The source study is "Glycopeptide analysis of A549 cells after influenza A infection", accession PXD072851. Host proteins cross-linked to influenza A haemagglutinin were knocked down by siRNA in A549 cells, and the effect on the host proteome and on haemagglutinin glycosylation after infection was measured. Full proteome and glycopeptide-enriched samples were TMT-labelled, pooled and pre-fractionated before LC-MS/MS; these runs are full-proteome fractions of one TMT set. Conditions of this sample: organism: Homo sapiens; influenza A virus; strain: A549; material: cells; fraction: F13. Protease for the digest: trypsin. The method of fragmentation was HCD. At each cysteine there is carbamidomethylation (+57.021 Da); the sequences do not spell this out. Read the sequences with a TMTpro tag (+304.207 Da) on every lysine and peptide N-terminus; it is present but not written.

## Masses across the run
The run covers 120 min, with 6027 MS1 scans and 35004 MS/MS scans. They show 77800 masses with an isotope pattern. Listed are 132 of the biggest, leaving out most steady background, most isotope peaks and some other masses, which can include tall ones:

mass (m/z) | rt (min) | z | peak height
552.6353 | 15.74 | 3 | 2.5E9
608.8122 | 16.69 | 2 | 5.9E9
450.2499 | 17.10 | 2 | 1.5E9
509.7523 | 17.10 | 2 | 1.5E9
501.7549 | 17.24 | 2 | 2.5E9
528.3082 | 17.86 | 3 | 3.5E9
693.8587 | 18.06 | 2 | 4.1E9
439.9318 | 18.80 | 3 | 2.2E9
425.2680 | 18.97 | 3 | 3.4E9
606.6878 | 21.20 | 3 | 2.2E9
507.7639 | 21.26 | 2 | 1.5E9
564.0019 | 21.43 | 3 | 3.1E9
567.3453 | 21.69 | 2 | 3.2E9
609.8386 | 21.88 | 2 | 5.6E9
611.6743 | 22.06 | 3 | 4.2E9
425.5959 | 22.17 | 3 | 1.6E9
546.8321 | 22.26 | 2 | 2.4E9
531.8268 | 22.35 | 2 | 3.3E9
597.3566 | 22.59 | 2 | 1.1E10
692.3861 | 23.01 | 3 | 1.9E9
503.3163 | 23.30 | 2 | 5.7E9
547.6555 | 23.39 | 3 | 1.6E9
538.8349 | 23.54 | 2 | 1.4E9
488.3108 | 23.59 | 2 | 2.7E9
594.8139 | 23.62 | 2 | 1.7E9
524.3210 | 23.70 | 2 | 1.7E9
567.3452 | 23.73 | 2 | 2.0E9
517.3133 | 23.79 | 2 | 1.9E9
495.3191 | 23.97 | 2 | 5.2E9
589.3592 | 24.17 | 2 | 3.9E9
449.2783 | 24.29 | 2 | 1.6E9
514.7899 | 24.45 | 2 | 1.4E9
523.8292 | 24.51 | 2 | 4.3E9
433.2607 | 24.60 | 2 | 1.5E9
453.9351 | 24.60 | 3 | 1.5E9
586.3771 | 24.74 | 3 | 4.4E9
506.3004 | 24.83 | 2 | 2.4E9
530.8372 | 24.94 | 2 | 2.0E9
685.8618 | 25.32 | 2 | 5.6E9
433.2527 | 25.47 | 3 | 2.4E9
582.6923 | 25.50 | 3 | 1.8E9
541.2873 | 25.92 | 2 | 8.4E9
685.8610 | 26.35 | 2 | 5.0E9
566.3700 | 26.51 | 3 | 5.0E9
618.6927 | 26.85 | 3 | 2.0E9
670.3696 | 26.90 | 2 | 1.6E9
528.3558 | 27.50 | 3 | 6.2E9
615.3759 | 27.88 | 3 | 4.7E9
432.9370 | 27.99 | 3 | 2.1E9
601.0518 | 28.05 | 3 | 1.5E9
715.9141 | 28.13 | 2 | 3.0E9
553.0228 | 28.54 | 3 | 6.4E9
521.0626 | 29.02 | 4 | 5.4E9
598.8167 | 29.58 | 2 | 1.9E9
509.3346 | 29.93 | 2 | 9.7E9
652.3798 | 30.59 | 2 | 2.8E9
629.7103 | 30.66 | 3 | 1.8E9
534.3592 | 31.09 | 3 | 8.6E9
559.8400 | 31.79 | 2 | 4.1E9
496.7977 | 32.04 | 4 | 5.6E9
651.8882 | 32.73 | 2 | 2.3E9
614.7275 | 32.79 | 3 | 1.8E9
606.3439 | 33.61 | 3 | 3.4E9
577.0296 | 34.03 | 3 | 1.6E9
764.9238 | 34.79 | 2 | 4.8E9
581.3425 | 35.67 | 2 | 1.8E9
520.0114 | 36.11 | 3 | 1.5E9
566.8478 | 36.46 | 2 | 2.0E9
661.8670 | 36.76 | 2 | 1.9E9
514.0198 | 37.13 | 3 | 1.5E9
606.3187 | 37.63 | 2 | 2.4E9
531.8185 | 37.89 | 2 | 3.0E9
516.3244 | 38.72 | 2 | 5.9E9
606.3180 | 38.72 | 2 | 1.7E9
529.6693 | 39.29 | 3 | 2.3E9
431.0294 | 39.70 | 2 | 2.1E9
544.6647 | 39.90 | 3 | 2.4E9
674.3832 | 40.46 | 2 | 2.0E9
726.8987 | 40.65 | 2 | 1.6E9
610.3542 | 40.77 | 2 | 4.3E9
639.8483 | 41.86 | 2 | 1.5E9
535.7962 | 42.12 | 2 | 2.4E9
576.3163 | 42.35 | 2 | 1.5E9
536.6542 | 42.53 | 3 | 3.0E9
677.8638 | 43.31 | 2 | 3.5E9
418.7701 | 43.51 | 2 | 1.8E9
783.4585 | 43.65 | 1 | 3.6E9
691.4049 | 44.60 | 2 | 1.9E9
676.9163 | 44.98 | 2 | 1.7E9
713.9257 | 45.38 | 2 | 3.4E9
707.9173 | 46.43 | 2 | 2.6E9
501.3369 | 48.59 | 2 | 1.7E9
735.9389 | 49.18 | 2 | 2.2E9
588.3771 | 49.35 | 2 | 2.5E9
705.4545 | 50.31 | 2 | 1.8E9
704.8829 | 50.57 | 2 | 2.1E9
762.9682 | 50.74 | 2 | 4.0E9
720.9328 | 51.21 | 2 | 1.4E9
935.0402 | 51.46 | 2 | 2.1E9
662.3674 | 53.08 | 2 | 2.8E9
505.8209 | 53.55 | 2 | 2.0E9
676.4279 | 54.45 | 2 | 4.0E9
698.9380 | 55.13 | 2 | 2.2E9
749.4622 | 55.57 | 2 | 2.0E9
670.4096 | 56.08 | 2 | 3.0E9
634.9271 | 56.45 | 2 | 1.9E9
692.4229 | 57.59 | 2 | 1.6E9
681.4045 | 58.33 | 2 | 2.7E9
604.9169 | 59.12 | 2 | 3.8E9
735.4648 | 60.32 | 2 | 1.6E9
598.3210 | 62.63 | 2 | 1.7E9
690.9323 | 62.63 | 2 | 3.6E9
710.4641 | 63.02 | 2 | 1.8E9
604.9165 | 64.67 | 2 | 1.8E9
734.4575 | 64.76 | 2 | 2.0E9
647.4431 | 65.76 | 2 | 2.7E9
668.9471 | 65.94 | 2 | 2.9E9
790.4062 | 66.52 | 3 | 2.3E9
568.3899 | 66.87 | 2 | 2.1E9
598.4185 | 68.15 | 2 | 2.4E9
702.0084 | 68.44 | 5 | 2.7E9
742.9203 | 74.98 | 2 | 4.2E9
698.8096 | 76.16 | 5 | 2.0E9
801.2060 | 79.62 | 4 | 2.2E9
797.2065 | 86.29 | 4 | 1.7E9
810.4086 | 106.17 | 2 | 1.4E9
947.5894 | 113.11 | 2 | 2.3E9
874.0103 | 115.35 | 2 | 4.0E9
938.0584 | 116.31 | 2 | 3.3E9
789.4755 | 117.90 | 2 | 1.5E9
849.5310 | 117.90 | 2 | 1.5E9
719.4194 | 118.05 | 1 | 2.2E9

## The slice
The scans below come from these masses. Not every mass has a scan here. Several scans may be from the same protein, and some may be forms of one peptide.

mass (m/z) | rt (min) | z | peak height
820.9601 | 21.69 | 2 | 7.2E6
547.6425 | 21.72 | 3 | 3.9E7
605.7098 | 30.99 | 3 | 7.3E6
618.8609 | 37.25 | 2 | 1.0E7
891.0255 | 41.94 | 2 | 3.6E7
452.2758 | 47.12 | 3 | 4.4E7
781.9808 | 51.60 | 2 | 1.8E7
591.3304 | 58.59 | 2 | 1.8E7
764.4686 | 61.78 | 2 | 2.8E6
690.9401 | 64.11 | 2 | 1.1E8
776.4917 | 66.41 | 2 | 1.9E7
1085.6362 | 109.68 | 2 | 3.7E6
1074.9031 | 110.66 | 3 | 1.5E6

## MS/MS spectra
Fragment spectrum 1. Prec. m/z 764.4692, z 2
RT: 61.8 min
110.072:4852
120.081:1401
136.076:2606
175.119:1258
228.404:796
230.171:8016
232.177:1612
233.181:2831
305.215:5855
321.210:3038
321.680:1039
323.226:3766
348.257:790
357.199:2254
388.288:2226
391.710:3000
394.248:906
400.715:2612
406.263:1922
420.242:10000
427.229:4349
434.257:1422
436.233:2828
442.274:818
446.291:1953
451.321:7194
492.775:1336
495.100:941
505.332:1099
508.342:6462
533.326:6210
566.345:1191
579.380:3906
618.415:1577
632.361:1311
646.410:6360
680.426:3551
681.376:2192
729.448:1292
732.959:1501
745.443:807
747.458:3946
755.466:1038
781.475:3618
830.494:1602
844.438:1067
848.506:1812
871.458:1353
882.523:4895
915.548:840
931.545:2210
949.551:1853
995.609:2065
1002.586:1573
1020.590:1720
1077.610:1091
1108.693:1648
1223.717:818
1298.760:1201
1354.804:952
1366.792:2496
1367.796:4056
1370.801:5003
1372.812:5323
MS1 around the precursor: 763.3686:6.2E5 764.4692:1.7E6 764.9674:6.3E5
Best candidate: DLLTTTAGK (99%)
What each peak is: whole tag 305.215 | b1 420.242 | y1 451.321 | a2 505.332 | y2 508.342 | b2 533.326 | y3 579.380 | a3 618.415 | b3 646.410 | y4 680.426 | b4-18 729.448 | b4 747.458 | parent-18^2 755.466 | y5 781.475 | b5-18 830.494 | b5 848.506 | y6 882.523 | b6-18 931.545 | b6 949.551 | y7 995.609 | b7-18 1002.586 | b7 1020.590 | b8 1077.610 | y8 1108.693

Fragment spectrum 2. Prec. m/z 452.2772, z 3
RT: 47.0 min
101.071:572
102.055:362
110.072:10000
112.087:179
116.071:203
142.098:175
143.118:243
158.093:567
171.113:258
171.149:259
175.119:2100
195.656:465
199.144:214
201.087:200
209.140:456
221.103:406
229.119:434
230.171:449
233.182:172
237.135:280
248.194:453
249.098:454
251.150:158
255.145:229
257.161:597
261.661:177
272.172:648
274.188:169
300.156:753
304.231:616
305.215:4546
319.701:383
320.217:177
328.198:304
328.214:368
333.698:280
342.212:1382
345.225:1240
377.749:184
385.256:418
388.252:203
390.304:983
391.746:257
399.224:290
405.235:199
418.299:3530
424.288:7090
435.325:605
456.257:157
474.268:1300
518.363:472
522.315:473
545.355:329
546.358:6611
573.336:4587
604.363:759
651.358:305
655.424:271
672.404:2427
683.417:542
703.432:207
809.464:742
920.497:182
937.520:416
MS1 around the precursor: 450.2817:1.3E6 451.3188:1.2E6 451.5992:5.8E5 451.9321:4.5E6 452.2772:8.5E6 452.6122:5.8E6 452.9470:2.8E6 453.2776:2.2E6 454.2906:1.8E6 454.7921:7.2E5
Best candidate: IQHVVEAVR (99%)
What each peak is: immonium Q 101.071 | immonium E 102.055 | immonium H 110.072 | immonium R-17 112.087 | internal AV-28 143.118 | y1-17 158.093 | internal AV 171.113 | internal VV-28 171.149 | y1 175.119 | internal VV 199.144 | internal EA 201.087 | internal HV-28 209.140 | internal VE 229.119 | internal HV 237.135 | y2-17 257.161 | y2 274.188 | internal VEA 300.156 | whole tag 305.215 | y3-17 328.198 | b3-17^2 333.698 | b3^2 342.212 | y3 345.225 | a1 390.304 | b4^2 391.746 | internal VVEA 399.224 | y7^2 405.235 | b1 418.299 | y4-18 456.257 | y4 474.268 | a2 518.363 | b2 546.358 | y5 573.336 | a3 655.424 | y6 672.404 | b3 683.417 | y7 809.464 | y8-17 920.497 | y8 937.520
Likely co-fragmented peptide: IEGVEHLPR, charge 3, m/z 451.93; its peaks: y2 272.172 | y3 385.256 | y4 522.315 | b3 604.363 | y5 651.358 | b4 703.432

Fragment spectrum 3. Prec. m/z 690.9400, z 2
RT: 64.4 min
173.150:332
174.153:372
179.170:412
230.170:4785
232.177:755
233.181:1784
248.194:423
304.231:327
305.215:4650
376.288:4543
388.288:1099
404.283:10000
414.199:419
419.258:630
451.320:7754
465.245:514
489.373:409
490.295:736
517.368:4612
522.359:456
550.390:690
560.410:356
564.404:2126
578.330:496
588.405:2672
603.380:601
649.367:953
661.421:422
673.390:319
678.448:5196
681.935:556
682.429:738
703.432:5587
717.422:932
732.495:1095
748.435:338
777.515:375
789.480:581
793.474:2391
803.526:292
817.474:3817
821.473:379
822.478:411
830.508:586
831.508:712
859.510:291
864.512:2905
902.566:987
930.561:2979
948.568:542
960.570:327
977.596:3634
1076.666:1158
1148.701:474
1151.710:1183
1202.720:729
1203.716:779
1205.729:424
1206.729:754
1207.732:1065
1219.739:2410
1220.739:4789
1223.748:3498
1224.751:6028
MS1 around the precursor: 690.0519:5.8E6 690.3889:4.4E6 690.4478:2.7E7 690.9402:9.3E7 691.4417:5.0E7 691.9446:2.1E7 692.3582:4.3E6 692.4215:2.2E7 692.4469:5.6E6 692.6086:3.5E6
Best candidate: VLADNLK (99%)
What each peak is: whole tag 305.215 | a1 376.288 | b1 404.283 | internal LADN 414.199 | y1 451.320 | a2 489.373 | b2 517.368 | a3 560.410 | y2 564.404 | b3 588.405 | y3-17 661.421 | y3 678.448 | parent-18^2 681.935 | parent-17^2 682.429 | b4 703.432 | a5 789.480 | y4 793.474 | b5 817.474 | y5 864.512 | a6 902.566 | b6 930.561 | y6-17 960.570 | y6 977.596

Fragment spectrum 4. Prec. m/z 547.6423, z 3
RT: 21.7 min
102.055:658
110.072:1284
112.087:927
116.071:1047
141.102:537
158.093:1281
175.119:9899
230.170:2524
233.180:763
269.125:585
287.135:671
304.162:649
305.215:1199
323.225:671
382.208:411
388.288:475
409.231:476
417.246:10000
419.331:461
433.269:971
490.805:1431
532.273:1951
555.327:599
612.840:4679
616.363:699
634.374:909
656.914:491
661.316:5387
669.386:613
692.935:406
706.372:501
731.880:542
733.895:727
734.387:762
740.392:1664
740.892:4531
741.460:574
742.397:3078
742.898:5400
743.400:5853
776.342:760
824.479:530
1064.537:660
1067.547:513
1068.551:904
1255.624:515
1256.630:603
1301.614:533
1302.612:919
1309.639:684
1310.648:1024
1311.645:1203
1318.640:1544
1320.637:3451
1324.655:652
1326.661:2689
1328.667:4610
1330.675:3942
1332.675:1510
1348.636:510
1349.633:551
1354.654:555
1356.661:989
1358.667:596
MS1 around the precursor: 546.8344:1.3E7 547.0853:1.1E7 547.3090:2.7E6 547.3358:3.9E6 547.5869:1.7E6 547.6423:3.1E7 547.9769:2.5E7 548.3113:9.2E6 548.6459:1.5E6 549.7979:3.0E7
Best candidate: QKDEDLER (99%)
What each peak is: immonium E 102.055 | immonium R-17 112.087 | y1-17 158.093 | y1 175.119 | y2-17 287.135 | y2 304.162 | whole tag 305.215 | y3 417.246 | b1 433.269 | b3^2 490.805 | y4 532.273 | b4^2 555.327 | b5^2 612.840 | y5 661.316 | b6^2 669.386 | y6 776.342

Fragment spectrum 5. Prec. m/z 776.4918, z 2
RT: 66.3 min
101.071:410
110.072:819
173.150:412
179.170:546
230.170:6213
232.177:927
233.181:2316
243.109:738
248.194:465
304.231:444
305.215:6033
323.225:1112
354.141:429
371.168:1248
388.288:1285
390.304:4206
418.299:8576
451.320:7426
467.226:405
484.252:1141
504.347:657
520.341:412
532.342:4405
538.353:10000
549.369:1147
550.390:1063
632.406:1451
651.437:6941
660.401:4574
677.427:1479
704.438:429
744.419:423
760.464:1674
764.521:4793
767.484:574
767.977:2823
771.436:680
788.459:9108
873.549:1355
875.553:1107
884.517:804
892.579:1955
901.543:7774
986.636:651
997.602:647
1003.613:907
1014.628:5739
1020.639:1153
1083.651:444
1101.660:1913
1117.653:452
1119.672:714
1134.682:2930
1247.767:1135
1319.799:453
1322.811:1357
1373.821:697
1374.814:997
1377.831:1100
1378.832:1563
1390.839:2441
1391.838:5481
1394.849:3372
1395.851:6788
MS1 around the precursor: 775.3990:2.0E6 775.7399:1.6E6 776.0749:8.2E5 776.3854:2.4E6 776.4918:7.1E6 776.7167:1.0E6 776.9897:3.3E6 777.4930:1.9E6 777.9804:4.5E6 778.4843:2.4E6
Best candidate: LNQQLLSK (99%)
What each peak is: immonium Q 101.071 | internal NQ 243.109 | whole tag 305.215 | internal NQQ 371.168 | a1 390.304 | b1 418.299 | y1 451.320 | internal NQQL 484.252 | a2 504.347 | y2-18 520.341 | b2 532.342 | y2 538.353 | a3 632.406 | y3 651.437 | b3 660.401 | a4 760.464 | y4 764.521 | parent-18^2 767.484 | parent-17^2 767.977 | b4-17 771.436 | b4 788.459 | a5 873.549 | y5-17 875.553 | b5-17 884.517 | y5 892.579 | b5 901.543 | a6 986.636 | b6-17 997.602 | y6-17 1003.613 | b6 1014.628 | y6 1020.639 | b7-18 1083.651 | b7 1101.660 | y7-17 1117.653 | y7 1134.682

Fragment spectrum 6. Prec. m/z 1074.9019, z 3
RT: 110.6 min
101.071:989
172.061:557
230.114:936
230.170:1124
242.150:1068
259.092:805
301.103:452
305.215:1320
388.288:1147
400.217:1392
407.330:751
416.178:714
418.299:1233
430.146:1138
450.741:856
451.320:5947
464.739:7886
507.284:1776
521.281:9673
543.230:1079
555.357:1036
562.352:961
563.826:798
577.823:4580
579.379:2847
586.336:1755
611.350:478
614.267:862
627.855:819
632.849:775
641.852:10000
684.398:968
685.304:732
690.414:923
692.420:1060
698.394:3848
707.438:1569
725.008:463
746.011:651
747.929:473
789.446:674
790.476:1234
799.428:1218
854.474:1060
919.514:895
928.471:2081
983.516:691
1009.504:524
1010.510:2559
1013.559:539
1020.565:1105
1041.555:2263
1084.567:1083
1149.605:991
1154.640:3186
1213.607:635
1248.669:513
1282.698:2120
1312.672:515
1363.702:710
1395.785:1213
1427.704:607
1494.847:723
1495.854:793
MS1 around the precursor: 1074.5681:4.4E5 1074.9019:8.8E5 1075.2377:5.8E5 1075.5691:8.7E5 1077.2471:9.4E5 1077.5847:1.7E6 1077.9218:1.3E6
Best candidate: LHEDELLQLVTQADVETEM(+15.99)QQK at M+1 (98%)
What each peak is: immonium Q 101.071 | internal TQ 230.114 | internal LQ 242.150 | whole tag 305.215 | b4^2 400.217 | internal TQAD 416.178 | b1 418.299 | y1 451.320 | b5^2 464.739 | b6^2 521.281 | b2 555.357 | y2-17 562.352 | b7^2 577.823 | y2 579.379 | b8-18^2 632.849 | b8^2 641.852 | b3 684.398 | y3-17 690.414 | b9^2 698.394 | y3 707.438 | b10^2 747.929 | b11-18^2 789.446 | y4-64 790.476 | b4 799.428 | y4 854.474 | y5-64 919.514 | b5 928.471 | y5 983.516 | a6 1013.559 | y6-64 1020.565 | b6 1041.555 | y6 1084.567 | y7-64 1149.605 | b7 1154.640 | y7 1213.607 | y8-64 1248.669 | b8 1282.698 | y8 1312.672 | y9-64 1363.702 | b9 1395.785 | y9 1427.704 | b10 1494.847 | b10 iso1 1495.854

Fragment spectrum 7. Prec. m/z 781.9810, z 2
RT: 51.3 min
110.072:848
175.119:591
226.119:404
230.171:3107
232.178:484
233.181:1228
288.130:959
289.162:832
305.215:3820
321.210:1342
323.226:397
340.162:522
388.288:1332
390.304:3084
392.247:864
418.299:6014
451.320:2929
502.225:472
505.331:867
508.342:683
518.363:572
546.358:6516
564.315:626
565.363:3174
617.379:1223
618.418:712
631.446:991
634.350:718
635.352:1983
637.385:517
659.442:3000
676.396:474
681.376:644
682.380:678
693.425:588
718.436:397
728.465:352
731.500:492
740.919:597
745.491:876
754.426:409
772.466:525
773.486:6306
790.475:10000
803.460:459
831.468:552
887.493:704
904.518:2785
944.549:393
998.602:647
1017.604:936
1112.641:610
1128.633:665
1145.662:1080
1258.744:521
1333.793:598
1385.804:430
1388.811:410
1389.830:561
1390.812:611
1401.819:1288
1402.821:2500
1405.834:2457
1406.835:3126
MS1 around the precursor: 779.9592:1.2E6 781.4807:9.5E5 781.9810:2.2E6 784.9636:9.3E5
Best candidate: IQINPQNK (99%)
What each peak is: internal PQ 226.119 | whole tag 305.215 | internal NPQ 340.162 | a1 390.304 | b1 418.299 | y1 451.320 | a2 518.363 | b2 546.358 | y2 565.363 | a3 631.446 | b3 659.442 | y3-17 676.396 | y3 693.425 | a4 745.491 | y4-18 772.466 | b4 773.486 | y4 790.475 | y5-17 887.493 | y5 904.518 | b6 998.602 | y6 1017.604 | b7 1112.641 | y7-17 1128.633 | y7 1145.662

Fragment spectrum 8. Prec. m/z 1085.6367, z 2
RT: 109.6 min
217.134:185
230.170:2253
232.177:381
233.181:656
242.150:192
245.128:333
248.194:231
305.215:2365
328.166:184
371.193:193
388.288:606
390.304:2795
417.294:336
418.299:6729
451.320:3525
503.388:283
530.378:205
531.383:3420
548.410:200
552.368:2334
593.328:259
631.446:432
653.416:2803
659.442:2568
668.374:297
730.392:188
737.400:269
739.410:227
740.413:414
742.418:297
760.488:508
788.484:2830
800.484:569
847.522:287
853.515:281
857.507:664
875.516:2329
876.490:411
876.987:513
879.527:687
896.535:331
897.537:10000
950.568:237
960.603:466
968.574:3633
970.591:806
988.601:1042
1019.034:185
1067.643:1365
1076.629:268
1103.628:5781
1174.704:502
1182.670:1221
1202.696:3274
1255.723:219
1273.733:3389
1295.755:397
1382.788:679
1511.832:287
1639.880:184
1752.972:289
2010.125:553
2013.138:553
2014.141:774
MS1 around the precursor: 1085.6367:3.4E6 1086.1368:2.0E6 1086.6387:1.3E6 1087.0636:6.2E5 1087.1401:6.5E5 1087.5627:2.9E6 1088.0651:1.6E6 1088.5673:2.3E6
Best candidate: ILQESIDVAPFTTK (99%)
What each peak is: internal PF-28 217.134 | internal LQ 242.150 | internal PF 245.128 | whole tag 305.215 | internal LQE 371.193 | a1 390.304 | b1 418.299 | y1 451.320 | a2 503.388 | b2 531.383 | y2 552.368 | a3 631.446 | y3 653.416 | b3 659.442 | a4 760.488 | b4 788.484 | y4 800.484 | a5 847.522 | b5-18 857.507 | b5 875.516 | y13^2 876.987 | y5-18 879.527 | y5 897.537 | y6-18 950.568 | a6 960.603 | y6 968.574 | b6-18 970.591 | b6 988.601 | y7 1067.643 | parent-18^2 1076.629 | b7 1103.628 | a8 1174.704 | y8 1182.670 | b8 1202.696 | b9-18 1255.723 | b9 1273.733 | y9 1295.755 | y10 1382.788 | y11 1511.832 | y12 1639.880 | y13 1752.972

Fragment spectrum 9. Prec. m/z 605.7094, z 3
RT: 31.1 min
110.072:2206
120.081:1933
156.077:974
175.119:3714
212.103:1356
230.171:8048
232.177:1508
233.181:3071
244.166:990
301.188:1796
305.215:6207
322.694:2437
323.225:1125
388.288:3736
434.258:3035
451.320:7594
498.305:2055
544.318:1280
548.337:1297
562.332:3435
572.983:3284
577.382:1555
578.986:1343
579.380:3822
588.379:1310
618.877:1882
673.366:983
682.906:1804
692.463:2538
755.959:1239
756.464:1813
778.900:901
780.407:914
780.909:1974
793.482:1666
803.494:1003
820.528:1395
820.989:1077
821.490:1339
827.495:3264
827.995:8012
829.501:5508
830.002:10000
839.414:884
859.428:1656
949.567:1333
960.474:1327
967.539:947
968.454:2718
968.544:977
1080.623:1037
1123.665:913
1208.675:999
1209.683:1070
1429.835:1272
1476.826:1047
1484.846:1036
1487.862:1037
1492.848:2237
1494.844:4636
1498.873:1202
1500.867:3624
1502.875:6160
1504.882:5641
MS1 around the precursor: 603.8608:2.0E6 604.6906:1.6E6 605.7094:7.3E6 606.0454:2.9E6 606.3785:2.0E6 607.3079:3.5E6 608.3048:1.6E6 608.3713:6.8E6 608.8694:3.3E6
Best candidate: EKEQLQK (98%)
What each peak is: whole tag 305.215 | b1 434.258 | y1 451.320 | b3^2 498.305 | b4^2 562.332 | y2 579.380 | b5^2 618.877 | b6^2 682.906 | y3 692.463 | y4-17 803.494 | y4 820.528 | y5 949.567 | b4 1123.665

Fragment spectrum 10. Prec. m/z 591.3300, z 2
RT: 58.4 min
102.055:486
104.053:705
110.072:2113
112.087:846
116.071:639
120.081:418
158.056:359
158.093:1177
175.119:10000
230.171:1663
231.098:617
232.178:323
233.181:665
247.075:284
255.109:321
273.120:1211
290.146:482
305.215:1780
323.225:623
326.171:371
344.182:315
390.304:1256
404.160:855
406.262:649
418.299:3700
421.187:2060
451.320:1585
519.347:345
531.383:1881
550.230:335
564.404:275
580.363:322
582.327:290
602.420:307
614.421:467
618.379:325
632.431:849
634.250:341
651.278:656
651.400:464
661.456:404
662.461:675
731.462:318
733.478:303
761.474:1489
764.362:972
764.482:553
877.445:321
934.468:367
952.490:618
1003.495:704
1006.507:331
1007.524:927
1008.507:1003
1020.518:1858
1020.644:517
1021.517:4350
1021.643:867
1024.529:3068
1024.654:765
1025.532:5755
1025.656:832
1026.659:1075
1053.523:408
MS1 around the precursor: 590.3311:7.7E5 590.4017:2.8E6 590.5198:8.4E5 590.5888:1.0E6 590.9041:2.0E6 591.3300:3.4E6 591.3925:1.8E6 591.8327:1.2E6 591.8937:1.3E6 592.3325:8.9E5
Best candidate: LITEMDR (99%)
What each peak is: immonium E 102.055 | immonium M 104.053 | immonium R-17 112.087 | y1-17 158.093 | y1 175.119 | internal TE 231.098 | internal MD 247.075 | y2-17 273.120 | y2 290.146 | whole tag 305.215 | internal ITE-18 326.171 | internal ITE 344.182 | a1 390.304 | y3-17 404.160 | b1 418.299 | y3 421.187 | b2 531.383 | y4 550.230 | parent-18^2 582.327 | b3-18 614.421 | b3 632.431 | y5-17 634.250 | y5 651.278 | a4 733.478 | b4 761.474 | y6 764.362

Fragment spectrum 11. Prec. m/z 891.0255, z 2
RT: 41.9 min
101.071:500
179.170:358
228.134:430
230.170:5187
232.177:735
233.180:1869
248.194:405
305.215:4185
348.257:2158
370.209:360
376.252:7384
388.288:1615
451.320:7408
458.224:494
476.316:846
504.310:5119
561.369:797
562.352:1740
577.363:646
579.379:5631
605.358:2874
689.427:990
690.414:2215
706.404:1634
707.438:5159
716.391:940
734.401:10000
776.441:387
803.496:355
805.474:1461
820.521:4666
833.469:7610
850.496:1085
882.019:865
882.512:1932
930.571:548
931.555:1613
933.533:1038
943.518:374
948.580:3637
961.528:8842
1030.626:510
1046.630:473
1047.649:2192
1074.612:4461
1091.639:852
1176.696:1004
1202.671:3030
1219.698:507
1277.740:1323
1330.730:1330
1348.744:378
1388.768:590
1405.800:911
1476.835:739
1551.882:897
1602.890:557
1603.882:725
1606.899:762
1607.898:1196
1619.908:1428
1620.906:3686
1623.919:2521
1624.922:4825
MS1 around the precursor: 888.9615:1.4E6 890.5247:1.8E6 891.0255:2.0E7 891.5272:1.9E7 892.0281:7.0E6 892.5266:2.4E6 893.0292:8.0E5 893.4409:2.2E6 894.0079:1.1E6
Best candidate: AQTEVQLQQK (99%)
What each peak is: immonium Q 101.071 | internal VQ 228.134 | whole tag 305.215 | a1 348.257 | internal QLQ 370.209 | b1 376.252 | y1 451.320 | internal QTEV 458.224 | a2 476.316 | b2 504.310 | y2-18 561.369 | y2-17 562.352 | a3 577.363 | y2 579.379 | b3 605.358 | y3-18 689.427 | y3-17 690.414 | a4 706.404 | y3 707.438 | b4-18 716.391 | b4 734.401 | y4-17 803.496 | a5 805.474 | y4 820.521 | b5 833.469 | parent-18^2 882.019 | parent-17^2 882.512 | y5-17 931.555 | a6 933.533 | b6-18 943.518 | y5 948.580 | b6 961.528 | y6-17 1030.626 | y6 1047.649 | b7 1074.612 | y7 1176.696 | b8 1202.671 | y8 1277.740 | b9 1330.730 | y9-17 1388.768 | y9 1405.800

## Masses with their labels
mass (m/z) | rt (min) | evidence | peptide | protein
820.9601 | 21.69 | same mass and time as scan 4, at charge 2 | QKDEDLER | GOLGB1
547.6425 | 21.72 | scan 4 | QKDEDLER | GOLGB1
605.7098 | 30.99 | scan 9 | EKEQLQK | GOLGB1
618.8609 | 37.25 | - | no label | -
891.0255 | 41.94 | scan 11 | AQTEVQLQQK | GOLGB1
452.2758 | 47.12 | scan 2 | IQHVVEAVR | GOLGB1
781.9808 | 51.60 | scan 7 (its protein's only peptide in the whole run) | IQINPQNK | DAD1 (rests on one peptide)
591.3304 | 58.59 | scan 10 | LITEMDR | GOLGB1
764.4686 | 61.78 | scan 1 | DLLTTTAGK | JMJD1C
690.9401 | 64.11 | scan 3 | VLADNLK | GOLGB1 (or a close relative)
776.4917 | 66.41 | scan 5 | LNQQLLSK | GOLGB1
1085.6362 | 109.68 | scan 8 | ILQESIDVAPFTTK | JMJD1C
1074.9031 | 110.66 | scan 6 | LHEDELLQLVTQADVETEM(+15.99)QQK at M+1 | GOLGB1

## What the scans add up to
- Scans 1 and 8: 2 peptides of Probable JmjC domain-containing histone demethylation protein 2C (JMJD1C, Q15652). These scans cover residues 1025-1038 and 2068-2076 of its 2540 residues.
- Scans 2, 3, 4, 5, 6, 9, 10 and 11: 8 peptides of Golgin subfamily B member 1 (GOLGB1, Q14789). These scans cover residues 232-253, 1172-1178, 1551-1557, 1632-1640, 2094-2100, 2118-2125, 2268-2277 and 2806-2813 of its 3259 residues. 1 of the peptides could also come from a close relative.